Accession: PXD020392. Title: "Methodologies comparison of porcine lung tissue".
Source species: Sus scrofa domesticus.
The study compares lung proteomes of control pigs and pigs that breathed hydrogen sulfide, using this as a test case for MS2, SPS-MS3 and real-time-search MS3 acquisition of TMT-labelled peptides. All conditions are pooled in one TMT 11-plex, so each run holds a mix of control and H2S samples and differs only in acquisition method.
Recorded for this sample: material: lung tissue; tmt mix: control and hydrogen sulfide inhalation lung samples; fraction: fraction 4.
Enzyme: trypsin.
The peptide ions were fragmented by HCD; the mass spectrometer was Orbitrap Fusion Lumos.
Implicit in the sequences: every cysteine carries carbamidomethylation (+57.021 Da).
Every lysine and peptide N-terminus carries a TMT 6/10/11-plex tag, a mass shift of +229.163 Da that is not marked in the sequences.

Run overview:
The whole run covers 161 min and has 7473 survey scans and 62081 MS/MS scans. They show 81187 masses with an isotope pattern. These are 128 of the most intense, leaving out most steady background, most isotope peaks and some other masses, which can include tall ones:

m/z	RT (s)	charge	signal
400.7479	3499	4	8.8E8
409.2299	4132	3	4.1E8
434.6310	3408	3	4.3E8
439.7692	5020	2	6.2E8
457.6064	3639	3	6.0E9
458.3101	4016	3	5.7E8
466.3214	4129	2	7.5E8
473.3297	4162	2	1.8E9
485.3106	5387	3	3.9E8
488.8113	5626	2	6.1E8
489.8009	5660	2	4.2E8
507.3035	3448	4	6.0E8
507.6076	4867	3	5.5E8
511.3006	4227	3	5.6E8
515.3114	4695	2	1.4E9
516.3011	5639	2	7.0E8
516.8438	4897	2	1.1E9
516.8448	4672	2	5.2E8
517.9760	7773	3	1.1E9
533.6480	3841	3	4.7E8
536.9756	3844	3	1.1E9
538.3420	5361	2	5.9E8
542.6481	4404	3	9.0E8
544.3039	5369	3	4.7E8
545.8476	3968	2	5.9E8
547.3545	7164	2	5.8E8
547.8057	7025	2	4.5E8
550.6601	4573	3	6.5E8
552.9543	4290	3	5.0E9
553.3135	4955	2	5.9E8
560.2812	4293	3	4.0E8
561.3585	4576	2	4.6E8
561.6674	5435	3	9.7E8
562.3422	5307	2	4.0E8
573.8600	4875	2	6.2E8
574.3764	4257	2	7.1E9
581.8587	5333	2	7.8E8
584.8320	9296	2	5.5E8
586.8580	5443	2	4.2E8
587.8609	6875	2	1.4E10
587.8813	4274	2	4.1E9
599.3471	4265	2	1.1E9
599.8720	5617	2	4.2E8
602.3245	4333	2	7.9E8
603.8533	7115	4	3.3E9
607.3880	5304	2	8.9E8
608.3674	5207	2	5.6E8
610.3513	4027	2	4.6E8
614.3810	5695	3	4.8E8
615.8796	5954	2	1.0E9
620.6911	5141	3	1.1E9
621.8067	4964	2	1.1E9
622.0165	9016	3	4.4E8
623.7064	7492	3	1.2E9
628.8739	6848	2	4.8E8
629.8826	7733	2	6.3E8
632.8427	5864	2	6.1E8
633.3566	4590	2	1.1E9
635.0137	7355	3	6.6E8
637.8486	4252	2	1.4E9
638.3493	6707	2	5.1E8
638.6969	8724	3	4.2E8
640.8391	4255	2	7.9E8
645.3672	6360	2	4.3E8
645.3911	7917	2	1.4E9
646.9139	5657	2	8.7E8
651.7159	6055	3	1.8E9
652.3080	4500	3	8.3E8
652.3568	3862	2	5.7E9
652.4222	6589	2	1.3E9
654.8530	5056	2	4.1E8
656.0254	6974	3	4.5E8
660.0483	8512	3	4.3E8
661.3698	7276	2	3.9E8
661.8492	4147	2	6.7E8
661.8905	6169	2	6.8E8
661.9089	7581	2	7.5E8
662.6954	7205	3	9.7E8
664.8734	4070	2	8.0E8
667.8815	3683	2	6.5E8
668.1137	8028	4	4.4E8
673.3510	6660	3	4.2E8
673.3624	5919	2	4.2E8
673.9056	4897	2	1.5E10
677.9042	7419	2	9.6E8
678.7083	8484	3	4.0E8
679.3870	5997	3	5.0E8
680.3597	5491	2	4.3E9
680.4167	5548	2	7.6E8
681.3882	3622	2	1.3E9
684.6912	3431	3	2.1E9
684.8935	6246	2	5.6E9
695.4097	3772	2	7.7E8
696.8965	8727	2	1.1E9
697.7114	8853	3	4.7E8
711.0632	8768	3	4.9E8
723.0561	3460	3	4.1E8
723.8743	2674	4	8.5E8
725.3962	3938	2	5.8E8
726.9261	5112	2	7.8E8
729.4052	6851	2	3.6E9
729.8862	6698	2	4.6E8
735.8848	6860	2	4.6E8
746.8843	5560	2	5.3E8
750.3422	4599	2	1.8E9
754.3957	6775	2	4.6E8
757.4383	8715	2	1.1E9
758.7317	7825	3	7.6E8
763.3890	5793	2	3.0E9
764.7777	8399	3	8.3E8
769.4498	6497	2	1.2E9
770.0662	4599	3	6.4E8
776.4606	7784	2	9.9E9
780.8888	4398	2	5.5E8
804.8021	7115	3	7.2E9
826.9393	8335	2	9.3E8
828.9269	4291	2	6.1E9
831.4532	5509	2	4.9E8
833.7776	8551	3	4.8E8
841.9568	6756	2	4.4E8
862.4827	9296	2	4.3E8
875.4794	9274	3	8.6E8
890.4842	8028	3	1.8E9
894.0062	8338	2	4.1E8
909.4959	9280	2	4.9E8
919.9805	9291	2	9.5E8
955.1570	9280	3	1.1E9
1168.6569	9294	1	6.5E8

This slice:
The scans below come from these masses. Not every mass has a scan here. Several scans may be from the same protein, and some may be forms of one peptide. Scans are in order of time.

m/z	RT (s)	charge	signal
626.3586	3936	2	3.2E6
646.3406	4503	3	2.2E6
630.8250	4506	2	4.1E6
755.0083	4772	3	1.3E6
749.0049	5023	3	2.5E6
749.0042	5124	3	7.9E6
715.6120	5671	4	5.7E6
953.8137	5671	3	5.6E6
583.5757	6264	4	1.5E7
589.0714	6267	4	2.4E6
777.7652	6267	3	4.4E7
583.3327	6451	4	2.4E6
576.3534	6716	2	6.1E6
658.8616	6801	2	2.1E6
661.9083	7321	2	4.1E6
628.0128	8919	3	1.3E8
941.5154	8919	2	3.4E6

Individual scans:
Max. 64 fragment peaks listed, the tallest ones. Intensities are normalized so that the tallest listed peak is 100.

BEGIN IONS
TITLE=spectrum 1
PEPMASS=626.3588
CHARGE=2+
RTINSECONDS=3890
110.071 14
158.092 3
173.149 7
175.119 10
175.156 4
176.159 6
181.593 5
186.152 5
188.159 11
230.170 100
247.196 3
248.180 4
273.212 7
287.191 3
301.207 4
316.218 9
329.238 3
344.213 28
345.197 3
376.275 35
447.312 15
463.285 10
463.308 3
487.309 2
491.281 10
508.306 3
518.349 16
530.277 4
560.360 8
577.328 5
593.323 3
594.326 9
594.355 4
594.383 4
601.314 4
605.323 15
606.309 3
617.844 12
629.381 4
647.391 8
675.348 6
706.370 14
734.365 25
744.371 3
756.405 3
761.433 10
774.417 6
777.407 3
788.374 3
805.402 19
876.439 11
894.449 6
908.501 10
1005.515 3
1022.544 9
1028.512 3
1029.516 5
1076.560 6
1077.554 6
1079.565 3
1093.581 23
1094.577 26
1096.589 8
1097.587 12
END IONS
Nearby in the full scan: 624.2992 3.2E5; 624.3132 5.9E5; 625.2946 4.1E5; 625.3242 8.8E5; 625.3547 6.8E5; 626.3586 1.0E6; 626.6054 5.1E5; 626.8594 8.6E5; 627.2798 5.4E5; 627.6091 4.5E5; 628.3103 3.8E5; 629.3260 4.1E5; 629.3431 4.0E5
Rank 1: NFNEAAK
Posterior probability: 0.99
Peak annotations: 230.170 -> tag ion, 376.275 -> y1, 344.213 -> b1, 734.365 -> b4, 805.402 -> b5, 518.349 -> y3, 447.312 -> y2, 605.323 -> b3, 706.370 -> a4, 617.844 -> parent-NH3^2, 876.439 -> b6, 491.281 -> b2, 463.285 -> a2, 761.433 -> y5, 908.501 -> y6, 316.218 -> a1, 647.391 -> y4, 577.328 -> a3, 629.381 -> y4-H2O, 788.374 -> b5-NH3, 777.407 -> a5

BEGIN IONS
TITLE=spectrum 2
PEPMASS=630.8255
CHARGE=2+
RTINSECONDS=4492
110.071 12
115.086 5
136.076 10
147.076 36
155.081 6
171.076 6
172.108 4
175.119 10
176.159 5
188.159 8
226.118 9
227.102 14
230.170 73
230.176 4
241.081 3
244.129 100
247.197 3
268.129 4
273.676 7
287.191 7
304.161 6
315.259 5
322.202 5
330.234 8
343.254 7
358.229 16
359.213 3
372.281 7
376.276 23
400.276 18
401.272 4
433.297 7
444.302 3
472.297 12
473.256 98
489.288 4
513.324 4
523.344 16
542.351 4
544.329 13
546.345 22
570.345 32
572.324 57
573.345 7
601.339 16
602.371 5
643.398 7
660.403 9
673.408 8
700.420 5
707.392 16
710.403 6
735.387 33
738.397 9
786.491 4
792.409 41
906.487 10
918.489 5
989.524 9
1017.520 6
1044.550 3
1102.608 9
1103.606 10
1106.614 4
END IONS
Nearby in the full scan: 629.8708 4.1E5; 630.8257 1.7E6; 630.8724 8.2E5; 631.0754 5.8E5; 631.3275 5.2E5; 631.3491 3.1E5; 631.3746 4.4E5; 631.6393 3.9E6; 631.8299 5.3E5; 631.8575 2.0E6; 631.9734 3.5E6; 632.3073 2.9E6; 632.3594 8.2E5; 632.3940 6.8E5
Rank 1: QDVYGPQPQ
Posterior probability: 0.99
Peak annotations: 244.129 -> y2, 473.256 -> b2, 230.170 -> tag ion, 572.324 -> b3, 792.409 -> b5, 147.076 -> y1, 735.387 -> b4, 358.229 -> b1, 707.392 -> a4, 227.102 -> y2-NH3, 544.329 -> a3, 136.076 -> imm. Y, 226.118 -> y2-H2O, 989.524 -> a7, 330.234 -> a1, 1017.520 -> b7, 155.081 -> int. GP

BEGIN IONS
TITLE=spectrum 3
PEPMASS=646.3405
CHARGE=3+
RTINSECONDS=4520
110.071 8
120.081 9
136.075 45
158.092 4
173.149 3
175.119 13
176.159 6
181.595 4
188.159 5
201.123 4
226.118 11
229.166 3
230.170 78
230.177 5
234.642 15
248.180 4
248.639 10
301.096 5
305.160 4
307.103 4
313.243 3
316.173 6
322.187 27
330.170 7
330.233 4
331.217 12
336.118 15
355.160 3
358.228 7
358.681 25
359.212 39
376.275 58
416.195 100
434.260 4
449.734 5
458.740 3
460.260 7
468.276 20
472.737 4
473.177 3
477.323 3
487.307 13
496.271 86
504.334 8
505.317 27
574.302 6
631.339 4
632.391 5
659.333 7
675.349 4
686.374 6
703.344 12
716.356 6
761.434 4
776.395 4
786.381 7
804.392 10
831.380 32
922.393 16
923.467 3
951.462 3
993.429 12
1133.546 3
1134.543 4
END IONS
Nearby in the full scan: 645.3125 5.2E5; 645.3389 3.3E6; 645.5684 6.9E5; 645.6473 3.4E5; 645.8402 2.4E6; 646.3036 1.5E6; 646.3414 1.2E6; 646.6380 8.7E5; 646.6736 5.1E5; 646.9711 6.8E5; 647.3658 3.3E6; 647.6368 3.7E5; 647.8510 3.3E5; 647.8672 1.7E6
Rank 1: QSEETFPQEQQK
Posterior probability: 0.98
Peak annotations: 230.170 -> tag ion, 376.275 -> y1, 487.307 -> y2-NH3, 703.344 -> b4, 804.392 -> b5, 120.081 -> imm. F, 504.334 -> y2, 358.228 -> b1, 786.381 -> b5-H2O, 574.302 -> b3, 632.391 -> y3, 776.395 -> a5, 675.349 -> a4, 330.233 -> a1, 761.434 -> y4, 951.462 -> b6, 923.467 -> a6

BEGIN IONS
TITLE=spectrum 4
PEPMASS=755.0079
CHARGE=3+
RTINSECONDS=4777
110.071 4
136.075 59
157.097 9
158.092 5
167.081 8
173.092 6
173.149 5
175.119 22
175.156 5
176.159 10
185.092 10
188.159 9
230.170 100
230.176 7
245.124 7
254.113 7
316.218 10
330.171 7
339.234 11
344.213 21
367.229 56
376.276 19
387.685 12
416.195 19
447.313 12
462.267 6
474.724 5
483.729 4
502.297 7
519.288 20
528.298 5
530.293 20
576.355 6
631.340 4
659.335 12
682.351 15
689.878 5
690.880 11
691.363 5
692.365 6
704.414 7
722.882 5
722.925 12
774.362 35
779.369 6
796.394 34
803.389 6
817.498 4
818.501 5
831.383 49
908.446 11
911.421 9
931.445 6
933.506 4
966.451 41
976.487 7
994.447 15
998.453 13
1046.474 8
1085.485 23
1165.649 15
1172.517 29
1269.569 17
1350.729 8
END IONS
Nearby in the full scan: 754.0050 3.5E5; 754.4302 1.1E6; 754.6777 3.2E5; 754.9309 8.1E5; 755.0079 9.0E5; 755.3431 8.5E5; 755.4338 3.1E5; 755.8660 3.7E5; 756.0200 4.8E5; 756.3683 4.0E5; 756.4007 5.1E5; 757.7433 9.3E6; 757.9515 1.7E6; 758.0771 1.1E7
Rank 1: HYEDGYPSSSDNYGSLSR
Posterior probability: 0.99
Peak annotations: 230.170 -> tag ion, 136.075 -> imm. Y, 367.229 -> b1, 831.383 -> b5, 966.451 -> a6, 774.362 -> b4, 796.394 -> y7, 1172.517 -> y11, 1085.485 -> y10, 175.119 -> y1, 530.293 -> b2, 519.288 -> y5, 416.195 -> b5^2, 1269.569 -> y12, 994.447 -> b6, 682.351 -> y6, 998.453 -> y9, 387.685 -> b4^2, 659.335 -> b3, 339.234 -> a1, 185.092 -> int. PS, 911.421 -> y8, 157.097 -> int. PS-CO, 167.081 -> int. PS-H2O, 330.171 -> b3^2, 245.124 -> y2-NH3, 502.297 -> a2, 803.389 -> a5, 462.267 -> y4, 779.369 -> y7-NH3, 158.092 -> y1-NH3, 110.071 -> imm. H, 631.340 -> a3

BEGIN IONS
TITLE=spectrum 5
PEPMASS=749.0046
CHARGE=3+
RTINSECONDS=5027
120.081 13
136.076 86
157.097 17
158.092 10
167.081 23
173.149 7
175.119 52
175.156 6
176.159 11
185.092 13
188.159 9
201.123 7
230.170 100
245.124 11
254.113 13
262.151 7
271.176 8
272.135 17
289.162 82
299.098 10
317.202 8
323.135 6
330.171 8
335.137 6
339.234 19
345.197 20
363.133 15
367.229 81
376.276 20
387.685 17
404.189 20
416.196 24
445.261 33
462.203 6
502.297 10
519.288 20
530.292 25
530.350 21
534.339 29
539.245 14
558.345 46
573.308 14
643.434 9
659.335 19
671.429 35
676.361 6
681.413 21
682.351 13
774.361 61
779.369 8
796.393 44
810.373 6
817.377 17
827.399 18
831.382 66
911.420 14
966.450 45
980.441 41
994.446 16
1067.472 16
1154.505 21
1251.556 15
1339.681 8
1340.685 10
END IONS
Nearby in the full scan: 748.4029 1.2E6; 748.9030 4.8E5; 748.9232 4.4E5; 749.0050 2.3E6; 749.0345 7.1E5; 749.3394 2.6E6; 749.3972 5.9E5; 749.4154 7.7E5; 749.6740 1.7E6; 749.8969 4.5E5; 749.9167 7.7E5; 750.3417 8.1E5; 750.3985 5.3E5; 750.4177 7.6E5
Compared with scan 4, the neutral mass is about 18.01 Da lighter. Shared peaks include scan 4's b5, b5^2, b6, y1, y5, y6, y7 and y8. Shifted by that mass: scan 4's y9 to 980.441, y10 to 1067.472, y11 to 1154.505, y12 to 1251.556.
Rank 1: HYEDGYPSSS(-18.01)DNYGSLSR
Posterior probability: 0.80
Close rivals: HYEDGYPSS(-18.01)SDNYGSLSR (0.05)
The site of the modification is ambiguous.
Peak annotations (best match): 230.170 -> tag ion, 136.076 -> imm. Y, 367.229 -> b1, 831.382 -> b5, 774.361 -> b4, 175.119 -> y1, 966.450 -> a6, 796.393 -> y7, 980.441 -> y9, 530.292 -> b2, 416.196 -> b5^2, 167.081 -> int. PS-H2O, 1154.505 -> y11, 519.288 -> y5, 339.234 -> a1, 659.335 -> b3, 387.685 -> b4^2, 157.097 -> int. PS-CO, 994.446 -> b6, 1067.472 -> y10, 1251.556 -> y12, 911.420 -> y8, 682.351 -> y6, 185.092 -> int. PS, 245.124 -> y2-NH3, 158.092 -> y1-NH3, 299.098 -> int. S(-18.01)DN, 502.297 -> a2, 330.171 -> b3^2, 779.369 -> y7-NH3, 262.151 -> y2, 201.123 -> int. SL, 335.137 -> int. NYG

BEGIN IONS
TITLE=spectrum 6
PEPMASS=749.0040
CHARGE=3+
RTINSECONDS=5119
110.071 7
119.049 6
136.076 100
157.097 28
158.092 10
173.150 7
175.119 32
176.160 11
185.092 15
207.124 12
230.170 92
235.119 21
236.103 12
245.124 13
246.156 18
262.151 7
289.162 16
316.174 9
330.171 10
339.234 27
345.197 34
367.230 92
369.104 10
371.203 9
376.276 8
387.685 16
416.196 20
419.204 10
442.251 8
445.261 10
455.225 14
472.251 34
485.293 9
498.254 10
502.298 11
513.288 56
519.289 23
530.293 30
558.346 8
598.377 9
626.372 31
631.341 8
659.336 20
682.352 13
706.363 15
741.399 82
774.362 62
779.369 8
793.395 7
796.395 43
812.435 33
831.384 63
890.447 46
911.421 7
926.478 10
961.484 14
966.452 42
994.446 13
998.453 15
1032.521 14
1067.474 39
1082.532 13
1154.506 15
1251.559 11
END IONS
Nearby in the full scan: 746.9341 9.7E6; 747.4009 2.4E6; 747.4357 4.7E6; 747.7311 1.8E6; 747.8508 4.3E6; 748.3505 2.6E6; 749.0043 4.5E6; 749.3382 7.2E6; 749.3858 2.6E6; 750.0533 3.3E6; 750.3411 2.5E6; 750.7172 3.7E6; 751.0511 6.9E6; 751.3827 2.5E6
Relative to scan 4, the neutral mass is about 18.01 Da lighter. The peaks in common include that scan's b5^2, b6, y1, y5, y6, y7, y8 and y9. Moved by the same mass: that scan's y10 to 1067.474, y11 to 1154.506, y12 to 1251.559.
Rank 1: HYEDGYPSS(-18.01)SDNYGSLSR
Posterior probability: 0.80
Peak annotations: 136.076 -> imm. Y, 367.230 -> b1, 230.170 -> tag ion, 831.384 -> b5, 774.362 -> b4, 796.395 -> y7, 966.452 -> a6, 1067.474 -> y10, 175.119 -> y1, 530.293 -> b2, 157.097 -> int. PS-CO, 339.234 -> a1, 519.289 -> y5, 416.196 -> b5^2, 659.336 -> b3, 387.685 -> b4^2, 185.092 -> int. PS, 1154.506 -> y11, 998.453 -> y9, 245.124 -> y2-NH3, 994.446 -> b6, 682.352 -> y6, 502.298 -> a2, 1251.559 -> y12, 158.092 -> y1-NH3, 330.171 -> b3^2, 631.341 -> a3, 779.369 -> y7-NH3, 262.151 -> y2, 911.421 -> y8, 110.071 -> imm. H

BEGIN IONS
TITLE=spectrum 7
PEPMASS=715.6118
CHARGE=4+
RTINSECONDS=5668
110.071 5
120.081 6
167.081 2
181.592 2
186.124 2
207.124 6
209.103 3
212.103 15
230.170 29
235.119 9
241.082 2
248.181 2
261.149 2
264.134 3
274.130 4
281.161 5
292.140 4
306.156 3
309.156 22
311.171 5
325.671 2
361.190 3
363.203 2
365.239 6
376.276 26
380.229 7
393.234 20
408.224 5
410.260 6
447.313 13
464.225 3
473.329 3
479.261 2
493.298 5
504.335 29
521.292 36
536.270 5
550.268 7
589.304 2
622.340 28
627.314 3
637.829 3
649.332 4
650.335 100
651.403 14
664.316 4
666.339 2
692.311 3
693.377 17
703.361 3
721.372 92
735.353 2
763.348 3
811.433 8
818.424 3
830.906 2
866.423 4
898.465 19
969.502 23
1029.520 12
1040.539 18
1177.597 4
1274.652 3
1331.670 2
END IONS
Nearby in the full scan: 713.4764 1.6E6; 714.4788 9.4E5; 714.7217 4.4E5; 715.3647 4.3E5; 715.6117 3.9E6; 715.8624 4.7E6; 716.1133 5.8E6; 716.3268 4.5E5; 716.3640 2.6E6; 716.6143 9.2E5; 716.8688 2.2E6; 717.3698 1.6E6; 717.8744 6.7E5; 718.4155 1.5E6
Rank 1: YQEAPPNVANNTGPHAASCFGAK
Posterior probability: 0.99
Peak annotations: 650.335 -> b3, 721.372 -> b4, 521.292 -> b2, 230.170 -> tag ion, 504.335 -> y3, 622.340 -> a3, 376.276 -> y1, 969.502 -> y7, 309.156 -> int. PPN, 393.234 -> b1, 898.465 -> y6, 1040.539 -> y8, 693.377 -> a4, 212.103 -> int. PN, 651.403 -> y4, 447.313 -> y2, 1029.520 -> b7, 235.119 -> int. PH, 811.433 -> y5, 120.081 -> imm. F, 207.124 -> int. PH-CO, 365.239 -> a1, 110.071 -> imm. H, 408.224 -> int. PPNV, 311.171 -> int. PNV, 493.298 -> a2, 866.423 -> y15^2, 1177.597 -> y9, 292.140 -> int. GPH, 1274.652 -> y10, 818.424 -> b5, 637.829 -> y10^2, 464.225 -> int. PHAAS, 209.103 -> int. HA, 703.361 -> b4-H2O, 306.156 -> int. PHA, 589.304 -> y9^2, 666.339 -> y11^2, 479.261 -> int. PPNVA, 830.906 -> y14^2, 1331.670 -> y11

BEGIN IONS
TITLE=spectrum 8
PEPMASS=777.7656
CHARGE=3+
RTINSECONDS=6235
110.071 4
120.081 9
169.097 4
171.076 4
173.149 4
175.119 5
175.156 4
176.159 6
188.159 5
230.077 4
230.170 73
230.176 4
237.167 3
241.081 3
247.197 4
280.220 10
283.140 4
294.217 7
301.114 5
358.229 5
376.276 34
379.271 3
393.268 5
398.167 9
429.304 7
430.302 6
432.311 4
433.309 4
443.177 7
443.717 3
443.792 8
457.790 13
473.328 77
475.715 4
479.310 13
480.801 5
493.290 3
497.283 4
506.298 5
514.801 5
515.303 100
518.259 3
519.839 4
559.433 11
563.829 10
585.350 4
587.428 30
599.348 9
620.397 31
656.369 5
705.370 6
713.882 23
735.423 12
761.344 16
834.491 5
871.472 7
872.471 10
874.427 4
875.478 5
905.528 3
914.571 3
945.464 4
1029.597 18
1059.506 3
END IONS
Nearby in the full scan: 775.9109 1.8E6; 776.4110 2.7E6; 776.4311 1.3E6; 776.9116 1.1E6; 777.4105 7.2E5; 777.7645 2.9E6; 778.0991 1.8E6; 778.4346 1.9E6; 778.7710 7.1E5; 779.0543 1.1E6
Rank 1: KPTEDPANDAVDFPK
Posterior probability: 0.99
Peak annotations: 515.303 -> b5^2, 473.328 -> y2, 230.170 -> tag ion, 376.276 -> y1, 620.397 -> y3, 587.428 -> b1, 713.882 -> b9^2, 1029.597 -> b5, 457.790 -> b4^2, 735.423 -> y4, 559.433 -> a1, 563.829 -> b6^2, 599.348 -> b7^2, 398.167 -> int. DPAN, 120.081 -> imm. F, 294.217 -> b1^2, 443.177 -> int. PTED, 705.370 -> b9-NH3^2, 301.114 -> int. AND, 506.298 -> b5-H2O^2, 393.268 -> b3^2, 656.369 -> b8^2, 834.491 -> y5, 283.140 -> int. PAN, 230.077 -> int. ND, 169.097 -> int. PA, 905.528 -> y6, 237.167 -> y2^2, 914.571 -> b4

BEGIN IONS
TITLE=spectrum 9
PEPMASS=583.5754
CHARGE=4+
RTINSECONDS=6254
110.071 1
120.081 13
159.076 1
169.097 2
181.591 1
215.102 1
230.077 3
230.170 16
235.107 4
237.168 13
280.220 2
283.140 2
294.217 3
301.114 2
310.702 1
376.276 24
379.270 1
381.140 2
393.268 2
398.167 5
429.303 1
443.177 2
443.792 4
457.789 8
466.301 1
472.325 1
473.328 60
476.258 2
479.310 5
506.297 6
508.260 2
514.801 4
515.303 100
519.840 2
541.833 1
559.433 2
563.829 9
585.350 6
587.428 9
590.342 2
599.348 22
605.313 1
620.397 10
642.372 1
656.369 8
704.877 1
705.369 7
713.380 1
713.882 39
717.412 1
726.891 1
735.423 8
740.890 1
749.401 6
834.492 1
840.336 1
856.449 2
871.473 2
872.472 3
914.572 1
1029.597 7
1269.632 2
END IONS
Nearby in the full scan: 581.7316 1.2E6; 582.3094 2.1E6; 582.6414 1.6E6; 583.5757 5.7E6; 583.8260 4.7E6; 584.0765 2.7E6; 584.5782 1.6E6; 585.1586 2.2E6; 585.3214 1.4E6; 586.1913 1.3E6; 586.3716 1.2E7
The same neutral mass as scan 8, at another charge and at about the same time. The peaks in common include scan 8's b8^2, b9^2, y1, y2, y2^2, y3, y4 and y5.
Rank 1: KPTEDPANDAVDFPK
Posterior probability: 0.99
Peak annotations: 515.303 -> b5^2, 473.328 -> y2, 713.882 -> b9^2, 376.276 -> y1, 599.348 -> b7^2, 230.170 -> tag ion, 120.081 -> imm. F, 237.168 -> y2^2, 620.397 -> y3, 563.829 -> b6^2, 587.428 -> b1, 735.423 -> y4, 457.789 -> b4^2, 656.369 -> b8^2, 1029.597 -> b5, 705.369 -> b9-NH3^2, 749.401 -> b10^2, 506.297 -> b5-H2O^2, 398.167 -> int. DPAN, 294.217 -> b1^2, 230.077 -> int. ND, 559.433 -> a1, 283.140 -> int. PAN, 443.177 -> int. PTED, 393.268 -> b3^2, 301.114 -> int. AND, 590.342 -> b7-H2O^2, 856.449 -> b12^2, 169.097 -> int. PA, 914.572 -> b4, 215.102 -> int. VD, 834.492 -> y5, 740.890 -> b10-NH3^2, 310.702 -> y3^2, 717.412 -> y4-H2O, 704.877 -> b9-H2O^2

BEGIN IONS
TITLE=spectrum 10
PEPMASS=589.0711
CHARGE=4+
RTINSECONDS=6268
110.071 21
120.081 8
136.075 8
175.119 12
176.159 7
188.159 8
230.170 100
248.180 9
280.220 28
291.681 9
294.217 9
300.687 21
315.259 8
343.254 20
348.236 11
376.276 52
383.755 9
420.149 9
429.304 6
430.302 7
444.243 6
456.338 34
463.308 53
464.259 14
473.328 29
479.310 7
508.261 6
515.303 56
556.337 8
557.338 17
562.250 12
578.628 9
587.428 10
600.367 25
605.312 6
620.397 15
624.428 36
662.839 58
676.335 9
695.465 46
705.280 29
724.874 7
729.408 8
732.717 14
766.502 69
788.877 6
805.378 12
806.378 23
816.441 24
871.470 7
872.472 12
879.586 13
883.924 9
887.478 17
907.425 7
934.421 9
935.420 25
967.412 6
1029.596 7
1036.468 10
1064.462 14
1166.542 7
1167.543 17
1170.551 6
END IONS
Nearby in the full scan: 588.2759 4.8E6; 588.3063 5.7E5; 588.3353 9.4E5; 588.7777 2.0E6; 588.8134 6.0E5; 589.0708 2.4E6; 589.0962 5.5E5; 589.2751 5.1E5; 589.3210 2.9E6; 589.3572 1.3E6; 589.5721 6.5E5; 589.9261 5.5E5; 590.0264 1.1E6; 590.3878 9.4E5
Rank 1: KPTEDPANDAVDFPK + a sodium ion in place of a proton (+21.982 Da) (site open)
Posterior probability: 0.40
Peak annotations: 230.170 -> tag ion, 662.839 -> y10^2, 515.303 -> b5^2, 376.276 -> y1, 473.328 -> y2, 620.397 -> y3, 587.428 -> b1, 294.217 -> b1^2, 883.924 -> y14^2, 420.149 -> int. PAND(+21.98), 120.081 -> imm. F, 1029.596 -> b5, 724.874 -> b9^2, 605.312 -> y9-H2O^2

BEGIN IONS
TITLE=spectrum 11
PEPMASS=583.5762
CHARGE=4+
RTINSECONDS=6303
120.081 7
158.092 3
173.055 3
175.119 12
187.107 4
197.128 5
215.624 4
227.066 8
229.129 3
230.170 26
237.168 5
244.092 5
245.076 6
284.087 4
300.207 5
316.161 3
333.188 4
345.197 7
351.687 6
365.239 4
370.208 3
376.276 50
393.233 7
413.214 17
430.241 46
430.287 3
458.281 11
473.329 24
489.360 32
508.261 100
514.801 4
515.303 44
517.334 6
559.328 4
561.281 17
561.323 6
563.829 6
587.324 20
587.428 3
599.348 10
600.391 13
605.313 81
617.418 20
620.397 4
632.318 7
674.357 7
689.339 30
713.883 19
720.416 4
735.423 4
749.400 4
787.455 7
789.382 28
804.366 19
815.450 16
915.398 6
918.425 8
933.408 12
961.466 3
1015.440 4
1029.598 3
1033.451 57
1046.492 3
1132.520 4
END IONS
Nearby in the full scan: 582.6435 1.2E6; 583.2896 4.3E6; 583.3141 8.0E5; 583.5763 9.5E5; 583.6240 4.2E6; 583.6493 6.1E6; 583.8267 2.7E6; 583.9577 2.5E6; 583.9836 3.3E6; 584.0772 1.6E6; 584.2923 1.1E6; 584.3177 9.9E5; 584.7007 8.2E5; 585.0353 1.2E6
The same neutral mass as scan 8, in a different charge state. The peaks in common include that scan's b6^2, b7^2, b9^2, y1, y2, y2^2, y3 and y4.
Rank 1: KPTEDPANDAVDFPK
Posterior probability: 0.99
Peak annotations: 376.276 -> y1, 515.303 -> b5^2, 230.170 -> tag ion, 473.329 -> y2, 713.883 -> b9^2, 599.348 -> b7^2, 120.081 -> imm. F, 563.829 -> b6^2, 237.168 -> y2^2, 735.423 -> y4, 620.397 -> y3, 749.400 -> b10^2, 587.428 -> b1, 1029.598 -> b5
Probably mixed in: YDPPLEDGAMPSAR, 3+, precursor 583.29. Ions: 175.119 -> y1, 333.188 -> y3, 430.241 -> y4, 508.261 -> b2, 561.281 -> y5, 605.313 -> b3, 632.318 -> y6, 689.339 -> y7, 804.366 -> y8, 815.450 -> b5, 933.408 -> y9, 1046.492 -> y10

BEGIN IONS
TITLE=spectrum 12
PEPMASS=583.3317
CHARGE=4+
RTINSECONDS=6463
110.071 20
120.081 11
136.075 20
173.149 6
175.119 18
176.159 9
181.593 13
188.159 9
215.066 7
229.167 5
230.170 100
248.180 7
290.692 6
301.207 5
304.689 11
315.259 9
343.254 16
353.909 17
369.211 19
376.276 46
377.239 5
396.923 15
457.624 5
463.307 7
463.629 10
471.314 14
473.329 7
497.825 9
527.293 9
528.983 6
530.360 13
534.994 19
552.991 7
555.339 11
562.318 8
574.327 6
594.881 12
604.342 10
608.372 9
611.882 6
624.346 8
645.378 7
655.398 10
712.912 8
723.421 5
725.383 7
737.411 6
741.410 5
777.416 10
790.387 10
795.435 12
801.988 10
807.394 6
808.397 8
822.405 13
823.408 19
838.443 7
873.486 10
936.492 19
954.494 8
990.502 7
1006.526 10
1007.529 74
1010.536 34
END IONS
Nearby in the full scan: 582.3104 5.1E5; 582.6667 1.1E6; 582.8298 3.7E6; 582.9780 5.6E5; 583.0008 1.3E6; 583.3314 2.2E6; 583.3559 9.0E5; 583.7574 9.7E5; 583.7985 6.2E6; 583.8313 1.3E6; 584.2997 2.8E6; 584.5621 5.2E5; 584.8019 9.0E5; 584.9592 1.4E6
Rank 1: unassigned

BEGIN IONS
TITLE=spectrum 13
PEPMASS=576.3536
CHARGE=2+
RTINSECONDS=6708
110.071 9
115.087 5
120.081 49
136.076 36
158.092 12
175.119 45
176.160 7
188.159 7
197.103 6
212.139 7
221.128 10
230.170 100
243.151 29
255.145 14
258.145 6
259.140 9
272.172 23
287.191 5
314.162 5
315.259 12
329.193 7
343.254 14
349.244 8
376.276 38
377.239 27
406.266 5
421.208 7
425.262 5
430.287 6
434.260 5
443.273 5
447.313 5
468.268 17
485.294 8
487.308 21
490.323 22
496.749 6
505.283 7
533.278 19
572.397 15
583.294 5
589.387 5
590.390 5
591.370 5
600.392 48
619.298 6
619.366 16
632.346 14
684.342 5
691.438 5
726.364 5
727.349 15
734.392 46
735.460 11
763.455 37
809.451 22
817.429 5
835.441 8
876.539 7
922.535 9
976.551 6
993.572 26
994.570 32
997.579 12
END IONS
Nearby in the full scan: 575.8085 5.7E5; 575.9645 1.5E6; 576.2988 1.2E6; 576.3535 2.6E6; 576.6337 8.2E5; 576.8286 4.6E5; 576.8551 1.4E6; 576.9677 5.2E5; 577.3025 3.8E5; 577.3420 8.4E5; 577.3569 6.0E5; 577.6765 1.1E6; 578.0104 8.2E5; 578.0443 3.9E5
Rank 1: ISGLYLTR
Posterior probability: 0.99
Peak annotations: 230.170 -> tag ion, 600.392 -> b4, 175.119 -> y1, 763.455 -> b5, 136.076 -> imm. Y, 809.451 -> y7, 487.308 -> b3, 572.397 -> a4, 343.254 -> b1, 315.259 -> a1, 158.092 -> y1-NH3, 735.460 -> a5, 259.140 -> y2-NH3, 876.539 -> b6, 421.208 -> int. SGLY, 430.287 -> b2, 258.145 -> int. SGL
Probably mixed in: FLEDTFGSDGRPR, 3+, precursor 575.96. Ions: 272.172 -> y2, 485.294 -> y4, 490.323 -> b2, 619.366 -> b3, 734.392 -> b4, 835.441 -> b5

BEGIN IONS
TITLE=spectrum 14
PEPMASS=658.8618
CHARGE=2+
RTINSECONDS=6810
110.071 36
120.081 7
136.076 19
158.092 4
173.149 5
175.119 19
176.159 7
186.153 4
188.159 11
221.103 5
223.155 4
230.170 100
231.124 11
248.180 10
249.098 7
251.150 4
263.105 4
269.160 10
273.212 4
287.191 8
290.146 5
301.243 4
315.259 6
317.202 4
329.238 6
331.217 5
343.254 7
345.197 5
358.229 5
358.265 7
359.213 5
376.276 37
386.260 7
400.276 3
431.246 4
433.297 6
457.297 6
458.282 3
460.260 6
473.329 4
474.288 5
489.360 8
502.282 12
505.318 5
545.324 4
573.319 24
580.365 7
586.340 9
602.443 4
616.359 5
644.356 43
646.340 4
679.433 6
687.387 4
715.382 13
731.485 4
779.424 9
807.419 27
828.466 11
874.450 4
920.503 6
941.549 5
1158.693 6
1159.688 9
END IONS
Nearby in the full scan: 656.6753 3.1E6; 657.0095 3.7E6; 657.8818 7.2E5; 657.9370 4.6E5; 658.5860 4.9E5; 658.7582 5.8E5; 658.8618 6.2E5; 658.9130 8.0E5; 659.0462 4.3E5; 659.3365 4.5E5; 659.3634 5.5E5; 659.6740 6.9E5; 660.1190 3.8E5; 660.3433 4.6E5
Rank 1: SNAAAYLQHL
Posterior probability: 0.99
Peak annotations: 230.170 -> tag ion, 644.356 -> b5, 110.071 -> imm. H, 807.419 -> b6, 573.319 -> b4, 136.076 -> imm. Y, 502.282 -> b3, 269.160 -> y2, 779.424 -> a6, 920.503 -> b7, 616.359 -> a5, 474.288 -> a3, 251.150 -> y2-H2O, 431.246 -> b2, 317.202 -> b1, 545.324 -> a4

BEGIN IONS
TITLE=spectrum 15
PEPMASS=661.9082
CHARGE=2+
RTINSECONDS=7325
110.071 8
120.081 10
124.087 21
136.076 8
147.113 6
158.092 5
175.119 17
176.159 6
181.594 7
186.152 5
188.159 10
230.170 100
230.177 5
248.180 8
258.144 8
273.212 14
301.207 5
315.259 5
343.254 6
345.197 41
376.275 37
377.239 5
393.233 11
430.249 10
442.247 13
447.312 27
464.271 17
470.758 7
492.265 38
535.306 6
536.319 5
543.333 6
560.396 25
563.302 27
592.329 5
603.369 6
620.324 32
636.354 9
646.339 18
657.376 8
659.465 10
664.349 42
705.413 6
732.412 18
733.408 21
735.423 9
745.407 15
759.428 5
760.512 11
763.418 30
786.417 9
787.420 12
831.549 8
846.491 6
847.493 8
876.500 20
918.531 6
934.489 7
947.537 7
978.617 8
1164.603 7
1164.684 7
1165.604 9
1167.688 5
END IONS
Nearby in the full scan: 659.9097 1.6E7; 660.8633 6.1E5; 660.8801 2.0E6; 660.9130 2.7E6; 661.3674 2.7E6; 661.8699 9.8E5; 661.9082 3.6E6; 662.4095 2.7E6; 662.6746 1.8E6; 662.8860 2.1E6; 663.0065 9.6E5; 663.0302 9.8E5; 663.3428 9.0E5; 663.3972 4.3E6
Rank 1: DFATVLAK
Posterior probability: 0.99
Peak annotations: 230.170 -> tag ion, 664.349 -> b4, 345.197 -> b1, 492.265 -> b2, 376.275 -> y1, 763.418 -> b5, 447.312 -> y2, 563.302 -> b3, 560.396 -> y3, 876.500 -> b6, 646.339 -> b4-H2O, 464.271 -> a2, 745.407 -> b5-H2O, 760.512 -> y5, 659.465 -> y4, 120.081 -> imm. F, 735.423 -> a5, 636.354 -> a4, 831.549 -> y6, 978.617 -> y7, 947.537 -> b7, 535.306 -> a3
Probably mixed in: AELNEFLTR, 2+, precursor 661.37. Ions: 175.119 -> y1, 430.249 -> b2, 536.319 -> y4, 543.333 -> b3, 657.376 -> b4, 786.417 -> b5

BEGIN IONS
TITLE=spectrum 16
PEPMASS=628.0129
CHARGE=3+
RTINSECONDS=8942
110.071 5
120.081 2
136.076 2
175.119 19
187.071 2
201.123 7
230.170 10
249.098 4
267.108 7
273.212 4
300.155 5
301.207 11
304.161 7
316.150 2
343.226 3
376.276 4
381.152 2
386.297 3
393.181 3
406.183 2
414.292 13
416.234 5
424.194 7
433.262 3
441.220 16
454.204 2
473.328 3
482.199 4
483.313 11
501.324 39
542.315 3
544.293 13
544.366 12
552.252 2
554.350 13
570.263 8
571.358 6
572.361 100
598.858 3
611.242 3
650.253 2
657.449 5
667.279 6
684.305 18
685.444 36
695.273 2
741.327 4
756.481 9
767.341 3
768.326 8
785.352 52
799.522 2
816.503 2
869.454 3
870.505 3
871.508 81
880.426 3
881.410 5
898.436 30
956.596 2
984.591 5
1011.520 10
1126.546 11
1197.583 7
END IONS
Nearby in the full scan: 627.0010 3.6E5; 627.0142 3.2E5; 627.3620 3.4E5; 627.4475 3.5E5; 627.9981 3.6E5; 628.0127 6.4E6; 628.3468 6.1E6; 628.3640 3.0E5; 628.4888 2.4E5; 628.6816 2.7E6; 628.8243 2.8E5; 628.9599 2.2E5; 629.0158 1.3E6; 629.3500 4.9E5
Rank 1: ALSAIADLLTNEHER
Posterior probability: 0.99
Peak annotations: 572.361 -> b4, 871.508 -> b7, 785.352 -> y6, 501.324 -> b3, 685.444 -> b5, 898.436 -> y7, 175.119 -> y1, 684.305 -> y5, 441.220 -> y3, 554.350 -> b4-H2O, 414.292 -> b2, 544.366 -> a4, 301.207 -> b1, 483.313 -> b3-H2O, 1126.546 -> y9, 230.170 -> tag ion, 1011.520 -> y8, 756.481 -> b6, 570.263 -> y4, 768.326 -> y6-NH3, 304.161 -> y2, 424.194 -> y3-NH3, 201.123 -> int. LS, 1197.583 -> y10, 267.108 -> int. EH, 667.279 -> y5-NH3, 984.591 -> b8, 110.071 -> imm. H, 881.410 -> y7-NH3, 657.449 -> a5, 300.155 -> int. IAD, 249.098 -> int. EH-H2O, 482.199 -> int. TNEH, 273.212 -> a1, 386.297 -> a2, 473.328 -> a3, 393.181 -> y6^2, 880.426 -> y7-H2O, 767.341 -> y6-H2O, 552.252 -> y4-H2O, 381.152 -> int. NEH, 956.596 -> a8, 187.071 -> int. AD

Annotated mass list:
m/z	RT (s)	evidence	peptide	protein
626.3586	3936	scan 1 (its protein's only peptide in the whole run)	NFNEAAK	COA7 (rests on one peptide)
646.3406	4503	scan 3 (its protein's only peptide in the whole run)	QSEETFPQEQQK	GLCE (rests on one peptide)
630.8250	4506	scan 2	QDVYGPQPQ	CTNND1
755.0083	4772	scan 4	HYEDGYPSSSDNYGSLSR	CTNND1
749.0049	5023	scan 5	HYEDGYPSSS(-18.01)DNYGSLSR (site uncertain)	CTNND1
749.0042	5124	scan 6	HYEDGYPSS(-18.01)SDNYGSLSR (uncertain)	CTNND1, if the peptide is right
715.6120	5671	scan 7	YQEAPPNVANNTGPHAASCFGAK	CTNND1
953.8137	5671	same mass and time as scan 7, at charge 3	YQEAPPNVANNTGPHAASCFGAK	CTNND1
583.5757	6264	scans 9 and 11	KPTEDPANDAVDFPK	CTNND1
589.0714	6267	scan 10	KPTEDPANDAVDFPK + a sodium ion in place of a proton (+21.982 Da) (site open) (only a guess)	CTNND1, if the peptide is right
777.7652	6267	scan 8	KPTEDPANDAVDFPK	CTNND1
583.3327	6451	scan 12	unlabelled	-
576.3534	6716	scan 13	ISGLYLTR	Sulfhydryl oxidase (A0A8D0W3W3)
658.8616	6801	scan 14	SNAAAYLQHL	CTNND1
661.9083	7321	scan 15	DFATVLAK	Sulfhydryl oxidase (A0A8D0W3W3)
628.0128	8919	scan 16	ALSAIADLLTNEHER	CTNND1
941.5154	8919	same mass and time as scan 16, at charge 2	ALSAIADLLTNEHER	CTNND1

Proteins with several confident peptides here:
- Scans 2, 4, 5, 7, 8, 9, 11, 14 and 16: 6 peptides of Catenin delta 1 (CTNND1, A0A5G2QJC4). These scans cover residues 154-171, 192-200, 322-331, 538-560, 572-586 and 649-663 of its 1007 residues. Scans 6 and 10 may belong here too.
- Scans 13 and 15: 2 peptides of Sulfhydryl oxidase (A0A8D0W3W3). These scans cover residues 356-363 and 405-412 of its 701 residues.